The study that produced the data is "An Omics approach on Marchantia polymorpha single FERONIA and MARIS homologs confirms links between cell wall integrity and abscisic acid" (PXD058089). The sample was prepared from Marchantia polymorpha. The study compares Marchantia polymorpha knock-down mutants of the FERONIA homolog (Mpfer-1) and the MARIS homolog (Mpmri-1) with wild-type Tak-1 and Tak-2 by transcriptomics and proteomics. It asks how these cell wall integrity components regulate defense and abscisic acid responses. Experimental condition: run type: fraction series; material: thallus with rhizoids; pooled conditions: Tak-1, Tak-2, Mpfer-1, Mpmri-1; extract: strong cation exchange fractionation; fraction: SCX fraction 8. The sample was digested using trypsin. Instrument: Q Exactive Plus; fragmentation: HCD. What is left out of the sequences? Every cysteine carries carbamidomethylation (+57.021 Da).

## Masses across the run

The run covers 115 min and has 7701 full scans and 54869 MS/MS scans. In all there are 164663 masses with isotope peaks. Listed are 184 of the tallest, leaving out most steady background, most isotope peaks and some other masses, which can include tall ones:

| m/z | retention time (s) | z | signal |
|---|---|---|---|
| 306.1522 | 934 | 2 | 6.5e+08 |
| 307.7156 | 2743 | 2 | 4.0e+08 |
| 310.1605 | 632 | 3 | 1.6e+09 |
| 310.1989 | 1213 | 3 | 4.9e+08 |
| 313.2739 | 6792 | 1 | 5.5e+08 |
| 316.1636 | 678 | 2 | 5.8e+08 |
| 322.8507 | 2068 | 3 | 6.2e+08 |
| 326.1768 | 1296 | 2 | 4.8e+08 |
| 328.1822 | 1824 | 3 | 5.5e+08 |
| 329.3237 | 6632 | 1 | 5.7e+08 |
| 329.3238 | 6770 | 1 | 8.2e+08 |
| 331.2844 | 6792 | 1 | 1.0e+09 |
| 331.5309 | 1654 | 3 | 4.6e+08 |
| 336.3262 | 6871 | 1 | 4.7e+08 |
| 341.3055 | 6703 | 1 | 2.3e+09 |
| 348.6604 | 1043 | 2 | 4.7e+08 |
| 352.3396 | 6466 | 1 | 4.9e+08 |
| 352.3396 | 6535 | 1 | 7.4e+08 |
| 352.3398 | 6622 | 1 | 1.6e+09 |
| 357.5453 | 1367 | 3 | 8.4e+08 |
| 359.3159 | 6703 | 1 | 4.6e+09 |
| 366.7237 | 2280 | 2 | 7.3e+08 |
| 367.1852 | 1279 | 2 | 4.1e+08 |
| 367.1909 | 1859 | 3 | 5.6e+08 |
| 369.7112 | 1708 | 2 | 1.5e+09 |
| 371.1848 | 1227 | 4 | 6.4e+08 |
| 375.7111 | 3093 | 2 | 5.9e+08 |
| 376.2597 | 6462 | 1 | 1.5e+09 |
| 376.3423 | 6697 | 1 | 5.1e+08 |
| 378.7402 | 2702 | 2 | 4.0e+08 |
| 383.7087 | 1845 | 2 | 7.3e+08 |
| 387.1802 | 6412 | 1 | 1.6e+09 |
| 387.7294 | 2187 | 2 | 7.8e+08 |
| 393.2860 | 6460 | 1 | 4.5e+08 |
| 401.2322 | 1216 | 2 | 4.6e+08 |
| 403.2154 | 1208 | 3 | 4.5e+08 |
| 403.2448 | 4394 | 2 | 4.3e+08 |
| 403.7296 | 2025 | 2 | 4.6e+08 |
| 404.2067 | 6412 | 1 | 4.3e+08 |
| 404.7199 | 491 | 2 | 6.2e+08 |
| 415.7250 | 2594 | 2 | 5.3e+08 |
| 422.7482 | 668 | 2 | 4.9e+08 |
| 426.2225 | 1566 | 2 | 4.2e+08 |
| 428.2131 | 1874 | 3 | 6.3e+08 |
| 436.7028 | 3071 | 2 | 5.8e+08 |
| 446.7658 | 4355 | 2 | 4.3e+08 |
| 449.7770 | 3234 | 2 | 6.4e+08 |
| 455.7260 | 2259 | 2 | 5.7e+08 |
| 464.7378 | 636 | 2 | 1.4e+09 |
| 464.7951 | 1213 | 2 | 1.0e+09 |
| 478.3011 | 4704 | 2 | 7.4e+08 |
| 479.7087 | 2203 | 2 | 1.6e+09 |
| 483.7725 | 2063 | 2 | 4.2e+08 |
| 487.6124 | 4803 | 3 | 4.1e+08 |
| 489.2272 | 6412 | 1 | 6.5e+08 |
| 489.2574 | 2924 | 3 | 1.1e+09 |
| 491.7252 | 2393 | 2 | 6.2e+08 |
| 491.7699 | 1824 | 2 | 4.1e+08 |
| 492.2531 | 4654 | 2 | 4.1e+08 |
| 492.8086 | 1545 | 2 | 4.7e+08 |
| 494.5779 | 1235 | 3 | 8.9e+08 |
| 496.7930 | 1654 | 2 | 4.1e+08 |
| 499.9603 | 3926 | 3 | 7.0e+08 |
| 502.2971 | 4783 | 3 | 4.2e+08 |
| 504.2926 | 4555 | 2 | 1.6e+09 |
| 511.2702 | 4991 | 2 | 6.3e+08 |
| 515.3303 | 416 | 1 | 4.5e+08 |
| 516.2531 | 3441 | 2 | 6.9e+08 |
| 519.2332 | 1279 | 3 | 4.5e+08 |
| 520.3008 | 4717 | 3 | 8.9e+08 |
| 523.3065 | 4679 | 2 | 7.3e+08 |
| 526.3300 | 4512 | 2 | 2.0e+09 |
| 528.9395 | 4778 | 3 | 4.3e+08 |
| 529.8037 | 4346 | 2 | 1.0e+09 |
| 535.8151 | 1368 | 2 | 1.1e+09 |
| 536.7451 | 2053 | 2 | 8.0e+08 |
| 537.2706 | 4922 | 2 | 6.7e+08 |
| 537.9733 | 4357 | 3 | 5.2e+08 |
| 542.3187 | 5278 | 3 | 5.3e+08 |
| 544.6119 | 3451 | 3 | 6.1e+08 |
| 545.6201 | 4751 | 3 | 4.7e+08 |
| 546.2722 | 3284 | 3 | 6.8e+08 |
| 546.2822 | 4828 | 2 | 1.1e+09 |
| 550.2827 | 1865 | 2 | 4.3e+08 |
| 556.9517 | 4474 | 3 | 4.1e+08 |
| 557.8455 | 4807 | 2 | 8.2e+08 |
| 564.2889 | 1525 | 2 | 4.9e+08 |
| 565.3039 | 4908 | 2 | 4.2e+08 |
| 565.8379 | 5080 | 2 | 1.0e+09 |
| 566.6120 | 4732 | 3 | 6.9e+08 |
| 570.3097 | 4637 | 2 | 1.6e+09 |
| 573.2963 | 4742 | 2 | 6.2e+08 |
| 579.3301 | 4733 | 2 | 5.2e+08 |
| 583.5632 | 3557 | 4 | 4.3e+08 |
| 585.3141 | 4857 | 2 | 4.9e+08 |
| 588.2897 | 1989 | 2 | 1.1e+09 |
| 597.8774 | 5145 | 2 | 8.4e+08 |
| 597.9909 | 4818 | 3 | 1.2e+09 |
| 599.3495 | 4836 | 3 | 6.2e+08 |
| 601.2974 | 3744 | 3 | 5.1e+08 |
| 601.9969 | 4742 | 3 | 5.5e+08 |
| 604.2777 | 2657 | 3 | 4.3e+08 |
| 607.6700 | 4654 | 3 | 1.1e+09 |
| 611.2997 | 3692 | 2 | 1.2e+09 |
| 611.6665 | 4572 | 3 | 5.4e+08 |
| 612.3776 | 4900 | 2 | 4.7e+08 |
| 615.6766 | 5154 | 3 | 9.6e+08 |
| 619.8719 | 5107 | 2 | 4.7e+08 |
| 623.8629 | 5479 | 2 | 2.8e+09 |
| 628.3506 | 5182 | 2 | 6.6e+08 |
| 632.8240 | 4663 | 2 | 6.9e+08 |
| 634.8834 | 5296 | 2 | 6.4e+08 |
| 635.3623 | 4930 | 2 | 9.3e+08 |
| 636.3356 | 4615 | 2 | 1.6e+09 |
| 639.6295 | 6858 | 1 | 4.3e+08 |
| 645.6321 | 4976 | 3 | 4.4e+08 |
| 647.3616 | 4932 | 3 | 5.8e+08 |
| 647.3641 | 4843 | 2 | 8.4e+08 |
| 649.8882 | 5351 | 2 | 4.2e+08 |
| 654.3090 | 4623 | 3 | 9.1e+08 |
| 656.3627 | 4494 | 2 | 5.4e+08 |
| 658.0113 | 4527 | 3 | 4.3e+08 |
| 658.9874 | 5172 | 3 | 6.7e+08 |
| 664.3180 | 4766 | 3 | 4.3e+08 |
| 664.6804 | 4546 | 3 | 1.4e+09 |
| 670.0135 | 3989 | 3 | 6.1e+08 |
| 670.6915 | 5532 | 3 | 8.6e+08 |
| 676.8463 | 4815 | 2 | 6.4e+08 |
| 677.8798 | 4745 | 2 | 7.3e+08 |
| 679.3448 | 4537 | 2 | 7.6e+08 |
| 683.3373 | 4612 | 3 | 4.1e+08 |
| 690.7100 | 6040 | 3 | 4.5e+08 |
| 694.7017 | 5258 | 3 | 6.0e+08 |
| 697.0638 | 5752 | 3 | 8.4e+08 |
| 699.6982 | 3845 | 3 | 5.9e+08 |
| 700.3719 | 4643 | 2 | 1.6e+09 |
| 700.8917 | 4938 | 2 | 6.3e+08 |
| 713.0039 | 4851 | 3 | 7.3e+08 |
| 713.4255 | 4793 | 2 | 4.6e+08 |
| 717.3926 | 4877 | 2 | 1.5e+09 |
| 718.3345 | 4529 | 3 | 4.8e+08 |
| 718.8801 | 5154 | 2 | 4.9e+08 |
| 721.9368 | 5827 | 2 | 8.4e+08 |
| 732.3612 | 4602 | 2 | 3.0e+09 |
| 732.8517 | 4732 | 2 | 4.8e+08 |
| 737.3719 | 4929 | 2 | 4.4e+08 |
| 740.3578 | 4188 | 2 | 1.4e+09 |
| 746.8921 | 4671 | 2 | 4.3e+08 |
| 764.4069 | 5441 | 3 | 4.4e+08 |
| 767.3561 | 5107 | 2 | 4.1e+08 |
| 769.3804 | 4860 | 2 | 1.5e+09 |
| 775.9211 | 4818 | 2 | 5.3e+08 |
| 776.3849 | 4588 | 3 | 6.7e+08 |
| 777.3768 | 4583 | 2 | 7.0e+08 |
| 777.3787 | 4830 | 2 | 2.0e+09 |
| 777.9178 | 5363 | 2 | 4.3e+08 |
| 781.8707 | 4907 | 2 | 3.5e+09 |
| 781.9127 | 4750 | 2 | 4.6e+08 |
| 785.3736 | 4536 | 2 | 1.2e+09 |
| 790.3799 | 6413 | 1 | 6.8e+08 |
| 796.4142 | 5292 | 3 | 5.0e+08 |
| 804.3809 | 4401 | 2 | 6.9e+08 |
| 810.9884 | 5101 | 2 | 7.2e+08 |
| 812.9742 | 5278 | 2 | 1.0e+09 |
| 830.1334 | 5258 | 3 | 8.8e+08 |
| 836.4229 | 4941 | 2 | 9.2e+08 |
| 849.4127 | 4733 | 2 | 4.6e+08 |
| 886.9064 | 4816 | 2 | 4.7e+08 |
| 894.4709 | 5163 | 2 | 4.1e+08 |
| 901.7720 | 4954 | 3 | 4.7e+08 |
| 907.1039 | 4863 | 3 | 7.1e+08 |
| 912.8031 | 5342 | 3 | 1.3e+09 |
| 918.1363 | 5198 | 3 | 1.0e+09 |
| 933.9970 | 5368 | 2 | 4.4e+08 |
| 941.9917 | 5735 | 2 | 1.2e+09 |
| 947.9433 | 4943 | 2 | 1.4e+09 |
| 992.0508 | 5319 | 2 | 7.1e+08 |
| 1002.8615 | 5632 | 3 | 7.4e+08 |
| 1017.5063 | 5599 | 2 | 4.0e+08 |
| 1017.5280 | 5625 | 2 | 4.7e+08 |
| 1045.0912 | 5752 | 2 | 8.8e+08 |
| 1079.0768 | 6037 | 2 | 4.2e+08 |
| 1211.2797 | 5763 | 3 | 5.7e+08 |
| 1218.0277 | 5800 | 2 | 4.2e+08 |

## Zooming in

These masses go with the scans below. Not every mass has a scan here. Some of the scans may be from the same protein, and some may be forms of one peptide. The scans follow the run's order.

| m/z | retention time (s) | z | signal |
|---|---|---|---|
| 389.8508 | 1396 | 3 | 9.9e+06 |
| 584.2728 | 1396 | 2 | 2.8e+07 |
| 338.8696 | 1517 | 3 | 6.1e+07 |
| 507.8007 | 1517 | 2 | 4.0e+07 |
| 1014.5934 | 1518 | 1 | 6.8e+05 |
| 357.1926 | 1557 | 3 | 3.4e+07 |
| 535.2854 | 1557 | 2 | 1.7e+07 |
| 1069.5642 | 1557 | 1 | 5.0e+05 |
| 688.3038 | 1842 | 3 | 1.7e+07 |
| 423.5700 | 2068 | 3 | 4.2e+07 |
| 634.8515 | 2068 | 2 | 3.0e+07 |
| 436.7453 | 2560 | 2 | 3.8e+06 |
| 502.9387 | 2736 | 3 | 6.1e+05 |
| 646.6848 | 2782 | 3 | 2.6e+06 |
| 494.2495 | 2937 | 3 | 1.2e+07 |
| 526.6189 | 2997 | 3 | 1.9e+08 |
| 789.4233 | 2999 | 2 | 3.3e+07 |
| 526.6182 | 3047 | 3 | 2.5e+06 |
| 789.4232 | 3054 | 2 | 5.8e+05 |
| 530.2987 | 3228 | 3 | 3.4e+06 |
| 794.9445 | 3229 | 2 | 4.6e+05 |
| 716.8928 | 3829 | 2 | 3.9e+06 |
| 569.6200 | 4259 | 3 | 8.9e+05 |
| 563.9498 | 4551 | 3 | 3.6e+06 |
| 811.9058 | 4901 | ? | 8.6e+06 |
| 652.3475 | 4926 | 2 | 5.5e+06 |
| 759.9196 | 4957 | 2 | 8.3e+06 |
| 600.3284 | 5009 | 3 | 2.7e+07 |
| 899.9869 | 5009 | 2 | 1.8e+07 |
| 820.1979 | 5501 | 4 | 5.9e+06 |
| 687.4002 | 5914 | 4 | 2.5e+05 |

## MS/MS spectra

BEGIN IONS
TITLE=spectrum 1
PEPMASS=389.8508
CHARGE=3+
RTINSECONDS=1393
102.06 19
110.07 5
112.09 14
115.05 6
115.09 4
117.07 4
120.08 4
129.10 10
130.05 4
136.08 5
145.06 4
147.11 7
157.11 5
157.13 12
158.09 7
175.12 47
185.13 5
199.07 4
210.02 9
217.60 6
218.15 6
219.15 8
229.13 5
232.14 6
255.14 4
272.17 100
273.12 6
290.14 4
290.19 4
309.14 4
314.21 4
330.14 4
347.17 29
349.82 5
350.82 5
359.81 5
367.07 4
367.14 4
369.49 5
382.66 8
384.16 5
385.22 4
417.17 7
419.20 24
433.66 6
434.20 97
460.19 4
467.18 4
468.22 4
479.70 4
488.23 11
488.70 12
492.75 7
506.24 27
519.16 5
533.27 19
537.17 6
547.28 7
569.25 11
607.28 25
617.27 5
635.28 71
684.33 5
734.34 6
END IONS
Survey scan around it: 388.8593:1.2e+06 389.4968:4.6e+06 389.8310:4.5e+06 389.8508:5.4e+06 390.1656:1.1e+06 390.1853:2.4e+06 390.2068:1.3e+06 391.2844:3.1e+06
Top hit: RFDSEVSGDR
Chance of being right: 0.99
Source protein: AAA+ ATPase domain-containing protein (AXG93_862s1010, A0A176WJA4)
Assigned peaks:
434.20,y4
635.28,b5
175.12,y1
347.17,y3
506.24,b4
607.28,a5
419.20,b3
102.06,imm(E)
533.27,y5
112.09,imm(R-NH3)
488.70,b9-NH3++
488.23,b4-H2O
417.17,y4-NH3
158.09,y1-NH3
217.60,y4++
273.12,y2-NH3
734.34,b6
157.11,y1-H2O
617.27,b5-H2O
117.07,internal SG-CO
120.08,imm(F)
330.14,y3-NH3
145.06,internal SG
309.14,b5-H2O++
290.14,y2

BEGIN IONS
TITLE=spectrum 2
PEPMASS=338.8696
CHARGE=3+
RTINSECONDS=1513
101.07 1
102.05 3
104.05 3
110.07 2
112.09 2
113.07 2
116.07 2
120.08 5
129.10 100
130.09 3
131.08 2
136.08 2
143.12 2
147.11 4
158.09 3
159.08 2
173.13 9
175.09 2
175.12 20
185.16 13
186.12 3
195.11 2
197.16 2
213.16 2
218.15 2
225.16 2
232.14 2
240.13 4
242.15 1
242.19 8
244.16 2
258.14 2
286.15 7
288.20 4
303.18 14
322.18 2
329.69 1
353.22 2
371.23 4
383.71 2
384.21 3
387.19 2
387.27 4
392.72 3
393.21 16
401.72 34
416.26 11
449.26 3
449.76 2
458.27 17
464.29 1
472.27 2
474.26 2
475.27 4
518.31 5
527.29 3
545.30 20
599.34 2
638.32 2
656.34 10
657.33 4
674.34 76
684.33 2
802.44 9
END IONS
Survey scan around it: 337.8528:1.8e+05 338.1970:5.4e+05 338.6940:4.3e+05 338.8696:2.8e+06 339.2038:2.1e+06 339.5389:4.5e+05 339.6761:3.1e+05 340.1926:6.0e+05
Top hit: VLKEELQR
Chance of being right: 0.99
Source protein: AAA+ ATPase domain-containing protein (AXG93_862s1010, A0A176WJA4)
Assigned peaks:
674.34,y5
401.72,y6++
545.30,y4
175.12,y1
458.27,y7++
393.21,y6-NH3++
303.18,y2
185.16,a2
416.26,y3
656.34,y5-H2O
802.44,y6
242.19,internal LK
286.15,y2-NH3
240.13,internal KE-H2O
371.23,internal LKE
102.05,imm(E)
449.26,y7-H2O++
158.09,y1-NH3
392.72,y6-H2O++
527.29,y4-H2O
449.76,y7-NH3++
213.16,b2
599.34,b5
353.22,internal LKE-H2O
258.14,internal KE
112.09,imm(R-NH3)
101.07,imm(Q)
242.15,internal LQ

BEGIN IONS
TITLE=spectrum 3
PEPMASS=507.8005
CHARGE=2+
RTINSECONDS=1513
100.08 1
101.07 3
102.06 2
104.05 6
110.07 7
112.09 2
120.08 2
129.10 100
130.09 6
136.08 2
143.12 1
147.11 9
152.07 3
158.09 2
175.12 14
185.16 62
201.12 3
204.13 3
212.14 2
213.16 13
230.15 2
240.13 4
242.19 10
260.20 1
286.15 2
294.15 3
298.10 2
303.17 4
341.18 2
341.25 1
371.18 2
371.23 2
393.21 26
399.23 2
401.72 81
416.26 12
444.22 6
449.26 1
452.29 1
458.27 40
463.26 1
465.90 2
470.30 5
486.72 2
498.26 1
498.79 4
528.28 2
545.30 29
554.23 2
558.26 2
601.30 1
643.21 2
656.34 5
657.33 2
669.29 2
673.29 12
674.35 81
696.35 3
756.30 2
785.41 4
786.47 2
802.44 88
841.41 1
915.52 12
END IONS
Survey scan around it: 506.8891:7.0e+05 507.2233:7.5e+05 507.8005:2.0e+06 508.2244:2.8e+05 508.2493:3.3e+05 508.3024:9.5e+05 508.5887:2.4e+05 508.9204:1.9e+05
The same neutral mass as scan 2, at another charge and at about the same time. Shared peaks include that scan's y1, y2, y3, y4, y5, y6, y6++ and y7++.
Top hit: VLKEELQR
Chance of being right: 0.99
Source protein: AAA+ ATPase domain-containing protein (AXG93_862s1010, A0A176WJA4)
Assigned peaks:
802.44,y6
401.72,y6++
674.35,y5
185.16,a2
458.27,y7++
545.30,y4
393.21,y6-NH3++
175.12,y1
213.16,b2
416.26,y3
915.52,y7
242.19,internal LK
470.30,b4
656.34,y5-H2O
785.41,y6-NH3
303.17,y2
498.79,precursor-H2O++
101.07,imm(Q)
286.15,y2-NH3
528.28,y4-NH3
399.23,y3-NH3
112.09,imm(R-NH3)
102.06,imm(E)
371.23,internal LKE
158.09,y1-NH3
449.26,y7-H2O++
452.29,b4-H2O
341.25,b3

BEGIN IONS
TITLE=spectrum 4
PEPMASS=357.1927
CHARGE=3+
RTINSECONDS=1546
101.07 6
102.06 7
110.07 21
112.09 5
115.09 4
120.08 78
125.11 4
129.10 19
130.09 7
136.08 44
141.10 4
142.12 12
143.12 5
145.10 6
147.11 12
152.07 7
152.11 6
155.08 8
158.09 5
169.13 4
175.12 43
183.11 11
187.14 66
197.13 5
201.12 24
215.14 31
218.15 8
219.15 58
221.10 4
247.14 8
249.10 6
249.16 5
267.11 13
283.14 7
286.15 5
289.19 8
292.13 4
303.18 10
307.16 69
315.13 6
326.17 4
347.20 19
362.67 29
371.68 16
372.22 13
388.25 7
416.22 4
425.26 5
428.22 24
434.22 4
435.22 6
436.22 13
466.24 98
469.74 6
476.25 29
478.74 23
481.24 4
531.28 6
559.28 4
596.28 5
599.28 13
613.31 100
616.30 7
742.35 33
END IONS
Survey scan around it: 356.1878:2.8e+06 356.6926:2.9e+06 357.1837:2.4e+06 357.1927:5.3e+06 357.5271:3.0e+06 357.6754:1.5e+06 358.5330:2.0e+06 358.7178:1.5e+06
Top hit: LTLEHEATR
Chance of being right: 0.99
Source protein: AAA+ ATPase domain-containing protein (AXG93_862s1010, A0A176WJA4)
Assigned peaks:
613.31,y5
307.16,y5++
187.14,a2
175.12,y1
742.35,y6
215.14,b2
476.25,y4
362.67,y6-H2O++
428.22,y7++
478.74,y8++
110.07,imm(H)
347.20,y3
371.68,y6++
267.11,internal EH
102.06,imm(E)
249.10,internal EH-H2O
469.74,y8-H2O++
197.13,b2-H2O
112.09,imm(R-NH3)
596.28,y5-NH3
158.09,y1-NH3
481.24,internal TLEH

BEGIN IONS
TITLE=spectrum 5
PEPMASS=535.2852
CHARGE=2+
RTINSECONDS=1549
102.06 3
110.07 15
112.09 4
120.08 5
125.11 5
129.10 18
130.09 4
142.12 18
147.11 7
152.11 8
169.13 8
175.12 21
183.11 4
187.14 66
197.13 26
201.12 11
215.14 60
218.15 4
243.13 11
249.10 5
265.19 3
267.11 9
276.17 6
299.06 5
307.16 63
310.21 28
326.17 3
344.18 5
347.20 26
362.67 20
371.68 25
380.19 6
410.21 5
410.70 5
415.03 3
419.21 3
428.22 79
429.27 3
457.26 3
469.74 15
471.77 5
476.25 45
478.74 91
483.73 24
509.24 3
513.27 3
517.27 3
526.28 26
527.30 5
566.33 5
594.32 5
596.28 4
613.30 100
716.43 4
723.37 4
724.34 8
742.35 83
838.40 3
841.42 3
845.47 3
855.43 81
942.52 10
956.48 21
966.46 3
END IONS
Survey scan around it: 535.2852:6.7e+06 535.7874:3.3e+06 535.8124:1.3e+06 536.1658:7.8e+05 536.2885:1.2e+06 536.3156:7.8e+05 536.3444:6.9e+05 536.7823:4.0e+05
Same neutral mass as scan 4, at another charge and at about the same time. Recurring here: scan 4's y3, y4, y5, y5++, y6, y6++, y7++ and y8++.
Top hit: LTLEHEATR
Chance of being right: 0.99
Source protein: AAA+ ATPase domain-containing protein (AXG93_862s1010, A0A176WJA4)
Assigned peaks:
613.30,y5
478.74,y8++
742.35,y6
855.43,y7
428.22,y7++
187.14,a2
307.16,y5++
215.14,b2
476.25,y4
310.21,b3-H2O
197.13,b2-H2O
526.28,precursor-H2O++
347.20,y3
371.68,y6++
956.48,y8
175.12,y1
362.67,y6-H2O++
110.07,imm(H)
469.74,y8-H2O++
243.13,internal LE
267.11,internal EH
724.34,y6-H2O
276.17,y2
380.19,internal LEH
344.18,internal TLE
594.32,b5
566.33,a5
249.10,internal EH-H2O
723.37,b6
112.09,imm(R-NH3)
596.28,y5-NH3
457.26,b4
838.40,y7-NH3
509.24,internal LEHE
102.06,imm(E)
419.21,y7-H2O++
326.17,internal TLE-H2O
429.27,a4

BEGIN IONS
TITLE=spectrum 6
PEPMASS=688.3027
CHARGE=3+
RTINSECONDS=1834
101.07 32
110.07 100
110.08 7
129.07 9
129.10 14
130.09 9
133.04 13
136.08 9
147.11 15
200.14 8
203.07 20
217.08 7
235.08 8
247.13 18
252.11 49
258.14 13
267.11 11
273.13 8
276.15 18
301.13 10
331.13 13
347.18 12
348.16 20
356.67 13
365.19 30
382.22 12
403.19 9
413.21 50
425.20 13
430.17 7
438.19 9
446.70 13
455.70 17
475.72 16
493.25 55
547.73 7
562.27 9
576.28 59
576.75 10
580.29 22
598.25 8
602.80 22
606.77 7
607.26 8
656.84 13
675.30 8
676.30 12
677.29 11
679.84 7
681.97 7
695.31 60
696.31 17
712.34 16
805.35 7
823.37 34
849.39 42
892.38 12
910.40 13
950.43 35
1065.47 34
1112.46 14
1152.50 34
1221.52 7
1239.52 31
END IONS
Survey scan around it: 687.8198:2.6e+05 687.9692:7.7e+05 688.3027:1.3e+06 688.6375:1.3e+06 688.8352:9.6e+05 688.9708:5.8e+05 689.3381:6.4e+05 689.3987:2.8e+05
Top hit: no reliable match

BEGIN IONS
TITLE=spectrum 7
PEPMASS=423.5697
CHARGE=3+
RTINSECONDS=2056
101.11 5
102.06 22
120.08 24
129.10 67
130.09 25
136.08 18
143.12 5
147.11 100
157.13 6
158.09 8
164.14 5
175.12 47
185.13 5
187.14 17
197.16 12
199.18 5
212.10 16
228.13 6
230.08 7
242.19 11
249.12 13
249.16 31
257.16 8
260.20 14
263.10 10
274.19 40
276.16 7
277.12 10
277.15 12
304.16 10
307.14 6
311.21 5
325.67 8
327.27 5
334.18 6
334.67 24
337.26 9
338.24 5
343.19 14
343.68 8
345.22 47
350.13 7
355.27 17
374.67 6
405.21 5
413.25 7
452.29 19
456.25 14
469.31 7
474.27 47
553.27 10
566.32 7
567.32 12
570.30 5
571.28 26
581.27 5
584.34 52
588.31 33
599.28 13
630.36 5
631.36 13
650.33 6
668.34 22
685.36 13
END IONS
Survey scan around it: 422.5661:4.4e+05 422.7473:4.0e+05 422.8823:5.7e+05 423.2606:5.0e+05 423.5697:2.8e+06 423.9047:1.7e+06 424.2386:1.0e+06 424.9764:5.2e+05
Top hit: KLINDPNEAVR
Chance of being right: 0.99
Source protein: 3,4-dihydroxy-2-butanone kinase (AXG93_3415s1380, A0A176WEB1)
Assigned peaks:
584.34,b5
345.22,y3
175.12,y1
474.27,y4
274.19,y2
588.31,y5
571.28,y5-NH3
334.67,y6-NH3++
102.06,imm(E)
668.34,y6-NH3
452.29,b4-NH3
355.27,b3
212.10,internal PN
456.25,y4-H2O
685.36,y6
567.32,b5-NH3
242.19,b2
337.26,b3-H2O
257.16,y2-NH3
158.09,y1-NH3
566.32,b5-H2O
230.08,internal ND
469.31,b4
334.18,y6-H2O++
228.13,internal IN
570.30,y5-H2O
327.27,a3
338.24,b3-NH3
101.11,a1

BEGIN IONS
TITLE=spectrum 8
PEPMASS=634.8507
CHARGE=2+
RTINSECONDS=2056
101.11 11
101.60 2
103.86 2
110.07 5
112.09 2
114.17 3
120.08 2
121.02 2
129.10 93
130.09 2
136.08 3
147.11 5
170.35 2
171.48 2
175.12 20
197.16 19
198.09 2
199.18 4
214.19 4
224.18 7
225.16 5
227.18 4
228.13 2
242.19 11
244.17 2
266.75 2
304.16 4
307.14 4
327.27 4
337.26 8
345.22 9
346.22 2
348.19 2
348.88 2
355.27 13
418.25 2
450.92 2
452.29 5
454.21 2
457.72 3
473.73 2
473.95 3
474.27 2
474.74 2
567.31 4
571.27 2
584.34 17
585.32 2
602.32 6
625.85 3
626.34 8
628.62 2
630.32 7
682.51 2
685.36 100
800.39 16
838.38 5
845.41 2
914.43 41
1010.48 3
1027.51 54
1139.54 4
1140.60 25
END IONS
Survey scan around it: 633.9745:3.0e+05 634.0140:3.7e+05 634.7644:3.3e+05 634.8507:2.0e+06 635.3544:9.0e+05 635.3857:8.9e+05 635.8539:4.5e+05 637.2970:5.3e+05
The same neutral mass as scan 7, in a different charge state and at about the same time. Shared peaks include that scan's b2, b3, b5, y1, y3, y4 and y6.
Top hit: KLINDPNEAVR
Chance of being right: 0.99
Source protein: 3,4-dihydroxy-2-butanone kinase (AXG93_3415s1380, A0A176WEB1)
Assigned peaks:
685.36,y6
1027.51,y9
914.43,y8
1140.60,y10
175.12,y1
584.34,b5
800.39,y7
355.27,b3
242.19,b2
101.11,a1
345.22,y3
337.26,b3-H2O
626.34,precursor-NH3++
224.18,b2-H2O
225.16,b2-NH3
452.29,b4-NH3
327.27,a3
227.18,internal LI
567.31,b5-NH3
199.18,internal LI-CO
214.19,a2
625.85,precursor-H2O++
1010.48,y9-NH3
457.72,y8++
112.09,imm(R-NH3)
474.27,y4
228.13,internal IN

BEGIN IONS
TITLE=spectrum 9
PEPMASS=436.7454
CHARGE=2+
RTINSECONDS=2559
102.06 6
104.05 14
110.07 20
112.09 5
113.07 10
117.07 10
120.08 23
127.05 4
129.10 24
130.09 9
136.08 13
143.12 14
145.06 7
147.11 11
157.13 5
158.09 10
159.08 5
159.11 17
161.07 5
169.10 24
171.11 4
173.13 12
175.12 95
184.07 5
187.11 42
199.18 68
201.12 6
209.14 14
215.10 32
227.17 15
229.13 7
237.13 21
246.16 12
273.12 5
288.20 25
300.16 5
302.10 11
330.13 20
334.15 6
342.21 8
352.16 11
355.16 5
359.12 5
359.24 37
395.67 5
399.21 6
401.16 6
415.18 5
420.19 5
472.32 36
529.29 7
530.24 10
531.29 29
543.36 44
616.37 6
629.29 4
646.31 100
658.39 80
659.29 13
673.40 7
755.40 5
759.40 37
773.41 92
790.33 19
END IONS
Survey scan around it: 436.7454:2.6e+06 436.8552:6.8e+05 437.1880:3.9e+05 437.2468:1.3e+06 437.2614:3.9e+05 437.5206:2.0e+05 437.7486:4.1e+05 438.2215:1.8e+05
Top hit: VDDAILAR
Chance of being right: 0.99
Source protein: 3,4-dihydroxy-2-butanone kinase (AXG93_3415s1380, A0A176WEB1)
Assigned peaks:
175.12,y1
773.41,y7
658.39,y6
199.18,internal IL-CO
543.36,y5
187.11,a2
359.24,y3
472.32,y4
215.10,b2
330.13,b3
227.17,internal IL
246.16,y2
302.10,internal DDA
158.09,y1-NH3
342.21,y3-NH3
229.13,y2-NH3
401.16,b4
112.09,imm(R-NH3)
415.18,internal DDAI
300.16,internal DAI

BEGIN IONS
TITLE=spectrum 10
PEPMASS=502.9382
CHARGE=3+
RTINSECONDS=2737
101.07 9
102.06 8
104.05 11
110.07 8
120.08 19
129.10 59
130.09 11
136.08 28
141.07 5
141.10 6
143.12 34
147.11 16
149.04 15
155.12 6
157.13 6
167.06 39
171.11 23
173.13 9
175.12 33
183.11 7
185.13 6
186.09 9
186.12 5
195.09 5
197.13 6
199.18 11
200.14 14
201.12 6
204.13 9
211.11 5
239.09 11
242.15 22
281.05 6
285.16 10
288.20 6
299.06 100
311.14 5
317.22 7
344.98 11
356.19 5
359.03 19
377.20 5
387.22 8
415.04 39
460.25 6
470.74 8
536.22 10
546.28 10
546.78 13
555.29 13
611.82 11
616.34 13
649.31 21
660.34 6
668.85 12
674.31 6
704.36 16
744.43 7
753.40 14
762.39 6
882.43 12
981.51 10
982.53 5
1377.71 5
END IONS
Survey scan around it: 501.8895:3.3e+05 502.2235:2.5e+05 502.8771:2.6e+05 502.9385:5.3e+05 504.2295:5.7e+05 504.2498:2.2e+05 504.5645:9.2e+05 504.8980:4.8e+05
Top hit: VANLQVEHGVGVER
Chance of being right: 0.99
Source protein: 3,4-dihydroxy-2-butanone kinase (AXG93_3415s1380, A0A176WEB1)
Assigned peaks:
143.12,a2
175.12,y1
171.11,b2
704.36,y13++
753.40,y7
616.34,y6
546.78,y10-NH3++
555.29,y10++
882.43,y8
668.85,y12++
611.82,y11++
981.51,y9
546.28,y10-H2O++
285.16,b3
101.07,imm(Q)
102.06,imm(E)
110.07,imm(H)
460.25,y4
660.34,y12-NH3++
356.19,internal NLQ
377.20,y7++

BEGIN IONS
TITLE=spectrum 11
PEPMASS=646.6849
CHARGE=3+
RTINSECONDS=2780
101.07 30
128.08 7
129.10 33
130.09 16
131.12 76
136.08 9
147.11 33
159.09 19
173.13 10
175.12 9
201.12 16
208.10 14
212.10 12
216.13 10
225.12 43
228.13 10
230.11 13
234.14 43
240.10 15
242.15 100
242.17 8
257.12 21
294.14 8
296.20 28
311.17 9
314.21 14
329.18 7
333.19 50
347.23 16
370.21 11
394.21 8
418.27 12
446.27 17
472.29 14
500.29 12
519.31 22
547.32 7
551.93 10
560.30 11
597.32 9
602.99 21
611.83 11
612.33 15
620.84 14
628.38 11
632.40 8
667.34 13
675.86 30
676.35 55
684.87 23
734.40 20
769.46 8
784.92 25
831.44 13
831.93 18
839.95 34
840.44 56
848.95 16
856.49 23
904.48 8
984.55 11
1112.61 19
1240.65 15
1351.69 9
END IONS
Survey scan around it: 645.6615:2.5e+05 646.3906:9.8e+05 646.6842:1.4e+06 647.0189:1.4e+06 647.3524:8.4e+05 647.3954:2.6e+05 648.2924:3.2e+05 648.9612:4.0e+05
Top hit: LQQTVQQQQSHLTALSK
Chance of being right: 0.99
Source protein: Transcription initiation factor TFIID subunit 12 domain-containing protein (AXG93_2015s1120, A0A176W4J6)
Assigned peaks:
242.15,b2
840.44,y15-NH3++
676.35,y12-NH3++
234.14,y2
225.12,b2-NH3
839.95,y15-H2O++
147.11,y1
129.10,y1-H2O
675.86,y12-H2O++
101.07,imm(Q)
784.92,y14++
684.87,y12++
856.49,y8
519.31,y5
257.12,internal QQ
734.40,y13++
1112.61,y10
130.09,y1-NH3
848.95,y15++
347.23,y3
201.12,y4-NH3++
1240.65,y11
612.33,y11-NH3++
620.84,y11++
230.11,internal QT
418.27,y4
212.10,internal QT-H2O
370.21,b3
984.55,y9
611.83,y11-H2O++
228.13,internal VQ
216.13,y2-H2O
311.17,internal QTV-H2O
1351.69,y12-NH3
632.40,y6
904.48,y16-NH3++
769.46,y7
329.18,internal QTV

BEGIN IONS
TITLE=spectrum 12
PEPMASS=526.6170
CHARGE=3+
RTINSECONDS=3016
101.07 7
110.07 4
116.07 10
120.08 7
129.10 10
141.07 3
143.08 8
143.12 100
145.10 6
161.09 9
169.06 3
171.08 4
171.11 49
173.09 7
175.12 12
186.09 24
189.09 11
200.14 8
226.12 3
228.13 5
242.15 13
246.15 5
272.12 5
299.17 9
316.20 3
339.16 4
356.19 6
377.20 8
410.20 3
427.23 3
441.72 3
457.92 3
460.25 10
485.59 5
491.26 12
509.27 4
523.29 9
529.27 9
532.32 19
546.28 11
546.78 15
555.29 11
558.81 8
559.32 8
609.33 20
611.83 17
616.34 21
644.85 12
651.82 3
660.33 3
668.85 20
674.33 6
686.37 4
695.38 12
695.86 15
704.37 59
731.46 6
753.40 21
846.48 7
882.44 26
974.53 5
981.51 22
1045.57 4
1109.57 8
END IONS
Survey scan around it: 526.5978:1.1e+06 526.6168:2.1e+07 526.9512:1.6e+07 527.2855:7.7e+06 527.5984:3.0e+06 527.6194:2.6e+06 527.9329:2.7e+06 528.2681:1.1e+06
Against scan 10, this peptide measures about 71.04 Da heavier. Recurring here: that scan's y7, y7++, y8, y9, y10++, y11++, y12++ and y13++. Shifted by that mass: scan 10's b2 to 242.15 (b3 here), b3 to 356.19 (b4 here).
Top hit: AVANLQVEHGVGVER
Chance of being right: 0.99
Source protein: 3,4-dihydroxy-2-butanone kinase (AXG93_3415s1380, A0A176WEB1)
Assigned peaks:
143.12,a2
704.37,y13++
171.11,b2
882.44,y8
186.09,internal AN
981.51,y9
616.34,y6
753.40,y7
668.85,y12++
611.83,y11++
546.78,y10-NH3++
695.86,y13-NH3++
242.15,b3
175.12,y1
491.26,y9++
546.28,y10-H2O++
555.29,y10++
460.25,y4
299.17,internal ANL
1109.57,y10
377.20,y7++
200.14,internal NL-CO
559.32,y5
101.07,imm(Q)
356.19,b4
228.13,internal NL
110.07,imm(H)
339.16,b4-NH3
427.23,internal ANLQ
660.33,y12-NH3++
441.72,y8++

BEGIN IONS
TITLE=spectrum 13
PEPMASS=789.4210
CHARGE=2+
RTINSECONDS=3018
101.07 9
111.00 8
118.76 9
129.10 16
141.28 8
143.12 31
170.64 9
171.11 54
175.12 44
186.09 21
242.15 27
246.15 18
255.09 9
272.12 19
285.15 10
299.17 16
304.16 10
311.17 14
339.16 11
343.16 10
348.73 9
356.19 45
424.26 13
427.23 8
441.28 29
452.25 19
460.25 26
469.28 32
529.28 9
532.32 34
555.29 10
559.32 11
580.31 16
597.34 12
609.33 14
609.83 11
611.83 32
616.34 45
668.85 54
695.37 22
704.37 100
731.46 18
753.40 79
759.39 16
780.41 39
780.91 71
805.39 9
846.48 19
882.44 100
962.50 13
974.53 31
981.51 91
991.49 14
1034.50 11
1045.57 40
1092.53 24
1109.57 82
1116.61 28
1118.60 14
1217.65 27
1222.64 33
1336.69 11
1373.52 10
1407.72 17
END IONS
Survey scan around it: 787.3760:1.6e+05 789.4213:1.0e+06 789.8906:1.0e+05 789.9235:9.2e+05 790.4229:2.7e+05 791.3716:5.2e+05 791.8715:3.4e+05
The same neutral mass as scan 12, at another charge and at about the same time. Shared peaks include scan 12's y7, y8, y9, y10, y10++, y11++, y12++ and y13++.
Top hit: AVANLQVEHGVGVER
Chance of being right: 0.99
Source protein: 3,4-dihydroxy-2-butanone kinase (AXG93_3415s1380, A0A176WEB1)
Assigned peaks:
882.44,y8
704.37,y13++
981.51,y9
1109.57,y10
753.40,y7
780.91,precursor-NH3++
171.11,b2
668.85,y12++
356.19,b4
616.34,y6
175.12,y1
780.41,precursor-H2O++
1222.64,y11
469.28,b5
611.83,y11++
143.12,a2
441.28,a5
242.15,b3
460.25,y4
1092.53,y10-NH3
695.37,y13-H2O++
186.09,internal AN
452.25,b5-NH3
1407.72,y13
580.31,b6-NH3
299.17,internal ANL
1118.60,b11
962.50,b9
597.34,b6
559.32,y5
1336.69,y12
339.16,b4-NH3
285.15,internal VAN
304.16,y2
555.29,y10++
101.07,imm(Q)
427.23,internal ANLQ

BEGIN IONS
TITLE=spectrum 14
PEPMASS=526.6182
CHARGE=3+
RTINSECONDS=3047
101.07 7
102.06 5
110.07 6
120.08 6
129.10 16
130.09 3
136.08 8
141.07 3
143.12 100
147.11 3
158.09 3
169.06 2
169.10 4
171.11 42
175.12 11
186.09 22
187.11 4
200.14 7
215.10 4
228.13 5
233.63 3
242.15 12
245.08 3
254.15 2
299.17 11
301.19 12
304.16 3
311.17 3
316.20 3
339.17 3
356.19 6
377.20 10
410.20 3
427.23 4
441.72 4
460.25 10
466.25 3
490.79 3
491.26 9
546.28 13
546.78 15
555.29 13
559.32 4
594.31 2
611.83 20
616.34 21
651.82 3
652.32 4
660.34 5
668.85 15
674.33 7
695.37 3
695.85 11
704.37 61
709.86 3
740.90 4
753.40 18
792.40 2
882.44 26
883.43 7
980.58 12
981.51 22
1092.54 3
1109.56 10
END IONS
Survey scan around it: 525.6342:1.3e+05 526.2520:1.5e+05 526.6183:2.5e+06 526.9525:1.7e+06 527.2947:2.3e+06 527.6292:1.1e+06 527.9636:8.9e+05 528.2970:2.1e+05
The same precursor as scan 12. The peaks in common include that scan's y8++, y9, y9++, y10, y10++, y11++, y12++ and y13++.
Top hit: AVANLQVEHGVGVER
Chance of being right: 0.99
Source protein: 3,4-dihydroxy-2-butanone kinase (AXG93_3415s1380, A0A176WEB1)
Assigned peaks:
143.12,a2
704.37,y13++
171.11,b2
882.44,y8
981.51,y9
186.09,internal AN
616.34,y6
611.83,y11++
753.40,y7
546.78,y10-NH3++
668.85,y12++
546.28,y10-H2O++
555.29,y10++
242.15,b3
175.12,y1
299.17,internal ANL
695.85,y13-NH3++
377.20,y7++
460.25,y4
1109.56,y10
491.26,y9++
200.14,internal NL-CO
101.07,imm(Q)
356.19,b4
110.07,imm(H)
660.34,y12-NH3++
228.13,internal NL
102.06,imm(E)
427.23,internal ANLQ
559.32,y5
441.72,y8++
304.16,y2
158.09,y1-NH3
1092.54,y10-NH3
695.37,y13-H2O++
339.17,b4-NH3

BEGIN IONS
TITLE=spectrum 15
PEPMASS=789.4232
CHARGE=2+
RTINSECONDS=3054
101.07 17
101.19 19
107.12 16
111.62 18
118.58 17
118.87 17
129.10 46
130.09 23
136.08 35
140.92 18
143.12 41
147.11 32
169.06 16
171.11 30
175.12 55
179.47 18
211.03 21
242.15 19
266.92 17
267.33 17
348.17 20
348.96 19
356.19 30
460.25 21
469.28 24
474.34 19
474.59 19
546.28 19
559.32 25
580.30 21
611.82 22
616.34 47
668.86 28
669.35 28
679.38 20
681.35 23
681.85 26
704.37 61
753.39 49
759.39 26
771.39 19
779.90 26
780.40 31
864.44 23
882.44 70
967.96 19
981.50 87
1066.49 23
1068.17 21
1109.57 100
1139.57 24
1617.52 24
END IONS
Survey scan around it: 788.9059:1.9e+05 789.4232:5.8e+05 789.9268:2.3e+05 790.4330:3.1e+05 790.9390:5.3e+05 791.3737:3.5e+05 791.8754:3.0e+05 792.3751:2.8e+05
The same neutral mass as scan 14, at another charge and at about the same time. Recurring here: that scan's y6, y7, y8, y9, y10, y11++, y12++ and y13++.
Top hit: AVANLQVEHGVGVER
Chance of being right: 0.99
Source protein: 3,4-dihydroxy-2-butanone kinase (AXG93_3415s1380, A0A176WEB1)
Assigned peaks:
1109.57,y10
981.50,y9
882.44,y8
704.37,y13++
175.12,y1
753.39,y7
616.34,y6
143.12,a2
171.11,b2
356.19,b4
669.35,y12++ iso1
668.86,y12++
559.32,y5
469.28,b5
864.44,y8-H2O
611.82,y11++
580.30,b6-NH3
460.25,y4
679.38,b7-NH3
546.28,y10-H2O++
242.15,b3
101.07,imm(Q)

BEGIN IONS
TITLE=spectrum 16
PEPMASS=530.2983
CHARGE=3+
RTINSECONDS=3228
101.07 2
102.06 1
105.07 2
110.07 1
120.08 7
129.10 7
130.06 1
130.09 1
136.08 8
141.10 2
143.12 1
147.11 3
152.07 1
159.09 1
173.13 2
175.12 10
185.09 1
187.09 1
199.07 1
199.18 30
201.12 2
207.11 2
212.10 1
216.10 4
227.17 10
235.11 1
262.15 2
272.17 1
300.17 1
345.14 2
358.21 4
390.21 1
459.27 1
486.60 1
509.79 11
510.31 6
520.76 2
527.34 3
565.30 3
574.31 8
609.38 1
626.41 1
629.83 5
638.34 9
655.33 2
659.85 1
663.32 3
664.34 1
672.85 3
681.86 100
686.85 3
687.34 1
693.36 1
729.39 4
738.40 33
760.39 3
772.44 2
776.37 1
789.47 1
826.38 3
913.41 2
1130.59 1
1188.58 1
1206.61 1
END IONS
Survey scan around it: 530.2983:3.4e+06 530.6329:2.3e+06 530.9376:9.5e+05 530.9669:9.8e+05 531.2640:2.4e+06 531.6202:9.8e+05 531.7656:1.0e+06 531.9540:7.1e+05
Top hit: ILSQETQYVPVRR
Chance of being right: 0.99
Source protein: 3,4-dihydroxy-2-butanone kinase (AXG93_3415s1380, A0A176WEB1)
Assigned peaks:
681.86,y11++
738.40,y12++
199.18,a2
509.79,y8++
227.17,b2
175.12,y1
638.34,y10++
574.31,y9++
136.08,imm(Y)
510.31,y4-NH3
629.83,y10-NH3++
216.10,internal SQ
729.39,y12-H2O++
527.34,y4
672.85,y11-H2O++
101.07,imm(Q)
201.12,internal LS
345.14,internal SQE
173.13,internal LS-CO
655.33,b6-NH3
772.44,y6-NH3
459.27,y7++
1130.59,y9-NH3
102.06,imm(E)
789.47,y6
609.38,y5-NH3
626.41,y5

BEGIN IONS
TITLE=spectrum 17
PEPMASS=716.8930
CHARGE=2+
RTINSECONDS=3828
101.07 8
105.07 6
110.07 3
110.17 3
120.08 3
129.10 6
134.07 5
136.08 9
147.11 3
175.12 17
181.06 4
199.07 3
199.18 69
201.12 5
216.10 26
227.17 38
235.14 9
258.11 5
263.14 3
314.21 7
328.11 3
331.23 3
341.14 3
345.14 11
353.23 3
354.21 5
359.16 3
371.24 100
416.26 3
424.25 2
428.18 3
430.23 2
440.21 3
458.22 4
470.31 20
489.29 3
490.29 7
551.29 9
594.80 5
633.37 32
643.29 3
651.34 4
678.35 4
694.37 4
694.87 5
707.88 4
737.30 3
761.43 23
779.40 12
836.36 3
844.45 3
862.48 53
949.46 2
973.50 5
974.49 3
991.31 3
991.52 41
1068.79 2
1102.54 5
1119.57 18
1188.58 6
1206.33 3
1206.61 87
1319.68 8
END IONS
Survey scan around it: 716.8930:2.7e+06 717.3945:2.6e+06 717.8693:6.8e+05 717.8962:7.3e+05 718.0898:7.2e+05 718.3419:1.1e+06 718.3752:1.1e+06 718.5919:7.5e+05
Compared with scan 16, this peptide measures about 156.10 Da lighter. Recurring here: scan 16's b2 and y1. Moved by the same mass: that scan's y4 to 371.24 (y3 here), y5 to 470.31 (y4 here), y6 to 633.37 (y5 here).
Top hit: ILSQETQYVPVR
Chance of being right: 0.99
Source protein: 3,4-dihydroxy-2-butanone kinase (AXG93_3415s1380, A0A176WEB1)
Assigned peaks:
371.24,y3
1206.61,y10
199.18,a2
862.48,y7
991.52,y8
227.17,b2
633.37,y5
216.10,internal SQ
761.43,y6
470.31,y4
1119.57,y9
175.12,y1
345.14,internal SQE
235.14,internal YV-CO
136.08,imm(Y)
551.29,y9-H2O++
101.07,imm(Q)
1319.68,y11
314.21,b3
1102.54,y9-NH3
354.21,y3-NH3
594.80,y10-H2O++
973.50,y8-H2O
258.11,internal QE
201.12,internal LS
458.22,internal LSQE
707.88,precursor-H2O++
651.34,y11-H2O++
353.23,y3-H2O
974.49,y8-NH3
341.14,internal QET-H2O
263.14,internal YV
359.16,internal QET
424.25,b4-H2O

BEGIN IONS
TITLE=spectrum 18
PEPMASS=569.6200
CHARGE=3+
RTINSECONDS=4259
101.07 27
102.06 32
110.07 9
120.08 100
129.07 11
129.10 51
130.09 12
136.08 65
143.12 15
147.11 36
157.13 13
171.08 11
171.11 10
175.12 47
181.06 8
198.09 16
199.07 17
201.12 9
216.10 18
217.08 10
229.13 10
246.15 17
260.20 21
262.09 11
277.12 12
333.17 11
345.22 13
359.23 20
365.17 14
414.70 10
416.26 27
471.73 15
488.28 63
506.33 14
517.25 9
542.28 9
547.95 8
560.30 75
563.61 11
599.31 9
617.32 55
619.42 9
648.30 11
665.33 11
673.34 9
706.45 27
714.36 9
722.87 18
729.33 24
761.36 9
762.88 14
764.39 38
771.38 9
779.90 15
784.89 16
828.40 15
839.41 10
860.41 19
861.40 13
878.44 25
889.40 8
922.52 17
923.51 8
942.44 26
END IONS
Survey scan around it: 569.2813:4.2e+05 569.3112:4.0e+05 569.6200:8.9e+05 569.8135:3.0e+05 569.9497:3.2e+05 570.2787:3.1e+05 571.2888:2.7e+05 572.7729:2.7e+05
Top hit: M[+15.9949]NVRPDVNFEELAR with an M+1 precursor
Chance of being right: 0.90
Source protein: AAA+ ATPase domain-containing protein (AXG93_862s1010, A0A176WJA4)
Assigned peaks:
120.08,imm(F)
488.28,y4
617.32,y5
175.12,y1
764.39,y6
102.06,imm(E)
942.44,b8
878.44,y7
729.33,b6
722.87,y12++
246.15,y2
198.09,b2-CH4SO
471.73,b8++
779.90,y13++
828.40,b7
365.17,b6++
861.40,y7-NH3
277.12,internal FE
262.09,b2
563.61,precursor-NH3+++
665.33,b6-CH4SO
414.70,b7++
229.13,y2-NH3
673.34,y11++
599.31,y5-H2O
517.25,b4
714.36,y12-NH3++
771.38,y13-NH3++
547.95,precursor-CH4SO+++

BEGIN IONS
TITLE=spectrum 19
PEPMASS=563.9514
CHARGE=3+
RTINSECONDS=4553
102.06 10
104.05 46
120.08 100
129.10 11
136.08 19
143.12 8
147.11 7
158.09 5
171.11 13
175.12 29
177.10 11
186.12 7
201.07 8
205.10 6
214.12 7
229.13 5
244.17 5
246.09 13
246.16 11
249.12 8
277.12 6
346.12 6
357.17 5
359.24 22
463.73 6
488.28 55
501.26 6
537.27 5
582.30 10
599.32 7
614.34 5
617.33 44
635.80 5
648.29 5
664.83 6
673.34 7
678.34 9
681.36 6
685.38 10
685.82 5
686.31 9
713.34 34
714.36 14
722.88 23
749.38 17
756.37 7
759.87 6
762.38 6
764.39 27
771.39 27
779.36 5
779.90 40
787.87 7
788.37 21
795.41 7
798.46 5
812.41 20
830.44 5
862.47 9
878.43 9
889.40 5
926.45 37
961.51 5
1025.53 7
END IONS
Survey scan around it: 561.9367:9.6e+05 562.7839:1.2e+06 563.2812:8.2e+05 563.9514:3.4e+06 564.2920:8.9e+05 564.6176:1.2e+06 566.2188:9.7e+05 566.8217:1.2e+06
Top hit: MNVRPDVNFEELAR
Chance of being right: 0.99
Source protein: AAA+ ATPase domain-containing protein (AXG93_862s1010, A0A176WJA4)
Assigned peaks:
120.08,imm(F)
488.28,y4
104.05,imm(M)
617.33,y5
779.90,y13++
926.45,b8
713.34,b6
175.12,y1
764.39,y6
771.39,y13-NH3++
722.88,y12++
359.24,y3
812.41,b7
246.09,b2
246.16,y2
102.06,imm(E)
878.43,y7
249.12,internal FE-CO
673.34,y11++
599.32,y5-H2O
186.12,internal NV-CO
214.12,internal NV
501.26,b4
277.12,internal FE
463.73,b8++
664.83,y11-NH3++
537.27,b9++
229.13,y2-NH3
158.09,y1-NH3
357.17,b6++

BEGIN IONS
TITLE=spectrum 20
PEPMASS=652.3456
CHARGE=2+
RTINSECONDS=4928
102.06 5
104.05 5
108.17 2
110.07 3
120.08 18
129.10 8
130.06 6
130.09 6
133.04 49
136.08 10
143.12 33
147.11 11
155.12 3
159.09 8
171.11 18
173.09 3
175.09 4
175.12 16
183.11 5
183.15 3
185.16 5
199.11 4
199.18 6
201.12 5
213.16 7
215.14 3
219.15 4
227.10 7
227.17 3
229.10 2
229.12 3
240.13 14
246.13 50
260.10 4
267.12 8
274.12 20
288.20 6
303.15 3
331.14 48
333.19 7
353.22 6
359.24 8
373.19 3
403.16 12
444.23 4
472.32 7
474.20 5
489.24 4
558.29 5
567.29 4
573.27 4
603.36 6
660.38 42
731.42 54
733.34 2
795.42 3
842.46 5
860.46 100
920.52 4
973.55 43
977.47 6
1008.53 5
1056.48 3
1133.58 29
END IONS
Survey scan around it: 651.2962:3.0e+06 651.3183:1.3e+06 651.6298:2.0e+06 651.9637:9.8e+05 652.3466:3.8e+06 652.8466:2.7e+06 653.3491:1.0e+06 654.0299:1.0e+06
Top hit: AVCIEAGMLALR
Chance of being right: 0.99
Source protein: AAA+ ATPase domain-containing protein (AXG93_862s1010, A0A176WJA4)
Assigned peaks:
860.46,y8
731.42,y7
246.13,internal CI-CO
133.04,imm(C(cam))
331.14,b3
973.55,y9
660.38,y6
143.12,a2
1133.58,y10
274.12,internal CI
171.11,b2
175.12,y1
403.16,internal CIE
359.24,y3
472.32,y4
288.20,y2
603.36,y5
842.46,y8-H2O
102.06,imm(E)
558.29,y10-H2O++
104.05,imm(M)
567.29,y10++
260.10,internal VC
444.23,b4
573.27,b5
303.15,a3
373.19,internal VCI

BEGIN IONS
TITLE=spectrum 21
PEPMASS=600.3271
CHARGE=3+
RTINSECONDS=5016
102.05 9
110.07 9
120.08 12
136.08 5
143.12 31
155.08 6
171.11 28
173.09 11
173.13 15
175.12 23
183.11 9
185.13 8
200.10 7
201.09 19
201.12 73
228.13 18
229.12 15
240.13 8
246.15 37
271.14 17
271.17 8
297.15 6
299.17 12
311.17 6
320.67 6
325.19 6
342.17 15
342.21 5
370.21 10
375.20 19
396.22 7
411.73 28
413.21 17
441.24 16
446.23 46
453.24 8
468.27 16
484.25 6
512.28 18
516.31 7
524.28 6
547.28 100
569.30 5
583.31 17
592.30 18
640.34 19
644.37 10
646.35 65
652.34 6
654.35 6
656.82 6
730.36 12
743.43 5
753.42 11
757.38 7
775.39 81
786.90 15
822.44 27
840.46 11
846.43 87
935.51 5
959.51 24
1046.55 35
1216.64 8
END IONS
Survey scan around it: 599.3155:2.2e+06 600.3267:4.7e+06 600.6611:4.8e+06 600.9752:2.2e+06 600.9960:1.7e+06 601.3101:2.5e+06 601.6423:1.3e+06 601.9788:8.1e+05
Top hit: VAGAAAAAGLSLAEVTAEAR
Chance of being right: 0.99
Source protein: 3,4-dihydroxy-2-butanone kinase (AXG93_3415s1380, A0A176WEB1)
Assigned peaks:
547.28,y5
846.43,y8
775.39,y7
201.12,internal LS
646.35,y6
446.23,y4
246.15,y2
1046.55,y10
143.12,a2
171.11,b2
822.44,b11-H2O
959.51,y9
175.12,y1
640.34,b9
201.09,internal AE
375.20,y3
512.28,b7
228.13,b3
583.31,b8
271.14,internal AGAA
441.24,b6
229.12,internal EV
173.13,internal LS-CO
299.17,b4
840.46,b11
753.42,b10
173.09,internal TA
370.21,b5
102.05,imm(E)
183.11,internal LS-H2O
185.13,internal LA
271.17,a4
1216.64,y12
200.10,internal AGA
757.38,y7-H2O
155.08,internal TA-H2O
342.21,a5

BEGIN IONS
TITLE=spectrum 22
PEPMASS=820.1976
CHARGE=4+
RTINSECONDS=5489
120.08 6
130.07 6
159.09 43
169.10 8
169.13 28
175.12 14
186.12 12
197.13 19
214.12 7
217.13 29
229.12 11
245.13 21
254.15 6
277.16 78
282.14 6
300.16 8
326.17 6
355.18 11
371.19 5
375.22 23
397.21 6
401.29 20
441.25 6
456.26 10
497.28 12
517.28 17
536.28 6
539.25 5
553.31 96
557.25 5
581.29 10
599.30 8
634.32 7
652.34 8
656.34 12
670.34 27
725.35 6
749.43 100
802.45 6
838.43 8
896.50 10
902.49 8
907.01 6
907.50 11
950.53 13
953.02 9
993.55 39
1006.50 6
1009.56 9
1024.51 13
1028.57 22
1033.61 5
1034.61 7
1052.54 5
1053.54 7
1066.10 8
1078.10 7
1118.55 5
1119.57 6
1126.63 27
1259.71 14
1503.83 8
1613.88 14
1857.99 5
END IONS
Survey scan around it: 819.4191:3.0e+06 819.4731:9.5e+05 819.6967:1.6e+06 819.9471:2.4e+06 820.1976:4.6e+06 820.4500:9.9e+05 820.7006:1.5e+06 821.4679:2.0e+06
Top hit: LDAPTTAPAWPVGVSGPRPPTTLPFPVPPSPR with an M+2 precursor
Chance of being right: 0.99
Source protein: 3,4-dihydroxy-2-butanone kinase (AXG93_3415s1380, A0A176WEB1)
Assigned peaks:
749.43,y7
553.31,y5
277.16,y5++
159.09,imm(W)
993.55,y9
217.13,internal PF-CO
169.13,internal PV-CO
670.34,b7
1126.63,y22++
375.22,y7++
1028.57,y20++
245.13,internal PF
197.13,internal PV
175.12,y1
1024.51,b10
950.53,y18++
497.28,y9++
907.50,y17++ iso1
229.12,b2
355.18,internal PAW
896.50,y8
456.26,y4
581.29,b6-H2O
300.16,b3
169.10,internal AP
838.43,b9
599.30,b6
1078.10,y21++
282.14,b3-H2O
441.25,internal PFPV
254.15,internal PVG
397.21,b4
907.01,y17++
536.28,y5-NH3
120.08,imm(F)
1006.50,b10-H2O
371.19,internal APTT

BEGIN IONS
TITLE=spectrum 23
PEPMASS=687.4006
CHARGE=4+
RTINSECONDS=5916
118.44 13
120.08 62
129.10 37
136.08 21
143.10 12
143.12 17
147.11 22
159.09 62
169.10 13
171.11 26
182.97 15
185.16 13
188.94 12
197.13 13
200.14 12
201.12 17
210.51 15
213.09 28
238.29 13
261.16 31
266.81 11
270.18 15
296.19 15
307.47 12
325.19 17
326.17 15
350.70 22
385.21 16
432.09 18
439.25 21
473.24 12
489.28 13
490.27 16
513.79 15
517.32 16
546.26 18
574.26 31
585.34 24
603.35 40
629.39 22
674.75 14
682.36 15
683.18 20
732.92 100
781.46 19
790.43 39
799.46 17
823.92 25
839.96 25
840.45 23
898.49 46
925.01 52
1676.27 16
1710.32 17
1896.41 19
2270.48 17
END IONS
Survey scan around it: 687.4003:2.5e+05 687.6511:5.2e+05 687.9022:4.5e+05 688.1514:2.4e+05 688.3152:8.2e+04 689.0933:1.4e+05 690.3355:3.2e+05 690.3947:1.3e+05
Top hit: QTIFLPVVGLVDPDILKPGDLVGVNK
Chance of being right: 0.90
Source protein: AAA+ ATPase domain-containing protein (AXG93_862s1010, A0A176WJA4)
Assigned peaks:
732.92,y14++
120.08,imm(F)
925.01,y18++
898.49,y9
603.35,b5
790.43,y15++
129.10,y1-H2O
261.16,y2
213.09,b2-NH3
171.11,internal GL
839.96,y16++
585.34,b5-H2O
147.11,y1
629.39,y6
439.25,internal PDIL
781.46,b7-H2O
143.12,internal GL-CO
799.46,b7
325.19,b3-H2O
490.27,b4
296.19,internal PVV
513.79,y10++
270.18,internal VGL
326.17,b3-NH3
197.13,internal PV
473.24,b4-NH3

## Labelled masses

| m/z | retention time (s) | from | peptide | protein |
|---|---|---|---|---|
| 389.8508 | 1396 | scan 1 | RFDSEVSGDR | AAA+ ATPase domain-containing protein (A0A176WJA4) |
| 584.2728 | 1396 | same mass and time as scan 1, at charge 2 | RFDSEVSGDR | AAA+ ATPase domain-containing protein (A0A176WJA4) |
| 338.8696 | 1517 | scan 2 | VLKEELQR | AAA+ ATPase domain-containing protein (A0A176WJA4) |
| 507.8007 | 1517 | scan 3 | VLKEELQR | AAA+ ATPase domain-containing protein (A0A176WJA4) |
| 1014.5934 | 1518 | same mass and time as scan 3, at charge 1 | VLKEELQR | AAA+ ATPase domain-containing protein (A0A176WJA4) |
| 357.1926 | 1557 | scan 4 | LTLEHEATR | AAA+ ATPase domain-containing protein (A0A176WJA4) |
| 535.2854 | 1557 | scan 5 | LTLEHEATR | AAA+ ATPase domain-containing protein (A0A176WJA4) |
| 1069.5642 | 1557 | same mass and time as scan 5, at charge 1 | LTLEHEATR | AAA+ ATPase domain-containing protein (A0A176WJA4) |
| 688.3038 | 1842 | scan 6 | unlabelled | - |
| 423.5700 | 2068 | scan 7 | KLINDPNEAVR | 3,4-dihydroxy-2-butanone kinase (A0A176WEB1) |
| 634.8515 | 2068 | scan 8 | KLINDPNEAVR | 3,4-dihydroxy-2-butanone kinase (A0A176WEB1) |
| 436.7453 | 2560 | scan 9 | VDDAILAR | 3,4-dihydroxy-2-butanone kinase (A0A176WEB1) |
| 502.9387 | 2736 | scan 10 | VANLQVEHGVGVER | 3,4-dihydroxy-2-butanone kinase (A0A176WEB1) |
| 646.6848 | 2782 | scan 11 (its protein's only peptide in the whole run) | LQQTVQQQQSHLTALSK | Transcription initiation factor TFIID subunit 12 domain-containing protein (A0A176W4J6) (rests on one peptide) |
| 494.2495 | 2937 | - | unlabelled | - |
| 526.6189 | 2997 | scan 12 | AVANLQVEHGVGVER | 3,4-dihydroxy-2-butanone kinase (A0A176WEB1) |
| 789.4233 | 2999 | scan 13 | AVANLQVEHGVGVER | 3,4-dihydroxy-2-butanone kinase (A0A176WEB1) |
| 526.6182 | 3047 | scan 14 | AVANLQVEHGVGVER | 3,4-dihydroxy-2-butanone kinase (A0A176WEB1) |
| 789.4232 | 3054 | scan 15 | AVANLQVEHGVGVER | 3,4-dihydroxy-2-butanone kinase (A0A176WEB1) |
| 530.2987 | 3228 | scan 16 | ILSQETQYVPVRR | 3,4-dihydroxy-2-butanone kinase (A0A176WEB1) |
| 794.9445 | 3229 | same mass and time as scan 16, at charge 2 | ILSQETQYVPVRR | 3,4-dihydroxy-2-butanone kinase (A0A176WEB1) |
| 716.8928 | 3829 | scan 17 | ILSQETQYVPVR | 3,4-dihydroxy-2-butanone kinase (A0A176WEB1) |
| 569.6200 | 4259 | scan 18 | M[+15.9949]NVRPDVNFEELAR with an M+1 precursor | AAA+ ATPase domain-containing protein (A0A176WJA4) |
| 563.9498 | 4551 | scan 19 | MNVRPDVNFEELAR | AAA+ ATPase domain-containing protein (A0A176WJA4) |
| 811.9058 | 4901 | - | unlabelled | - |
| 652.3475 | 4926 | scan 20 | AVCIEAGMLALR | AAA+ ATPase domain-containing protein (A0A176WJA4) |
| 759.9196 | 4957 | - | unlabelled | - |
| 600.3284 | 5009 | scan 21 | VAGAAAAAGLSLAEVTAEAR | 3,4-dihydroxy-2-butanone kinase (A0A176WEB1) |
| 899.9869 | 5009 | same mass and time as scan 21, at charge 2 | VAGAAAAAGLSLAEVTAEAR | 3,4-dihydroxy-2-butanone kinase (A0A176WEB1) |
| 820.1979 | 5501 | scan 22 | LDAPTTAPAWPVGVSGPRPPTTLPFPVPPSPR with an M+2 precursor | 3,4-dihydroxy-2-butanone kinase (A0A176WEB1) |
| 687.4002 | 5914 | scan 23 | QTIFLPVVGLVDPDILKPGDLVGVNK | AAA+ ATPase domain-containing protein (A0A176WJA4) |

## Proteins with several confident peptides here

- Scans 1, 2, 3, 4, 5, 18, 19, 20 and 23: 6 peptides of AAA+ ATPase domain-containing protein (AXG93_862s1010, A0A176WJA4). These scans cover residues 38-54, 115-140, 280-289, 358-371 and 383-394 of its 424 residues.
- Scans 7, 8, 9, 10, 12, 13, 14, 15, 16, 17, 21 and 22: 8 peptides of 3,4-dihydroxy-2-butanone kinase (AXG93_3415s1380, A0A176WEB1). These scans cover residues 6-16, 167-186, 249-261, 287-301 and 323-362 of its 592 residues.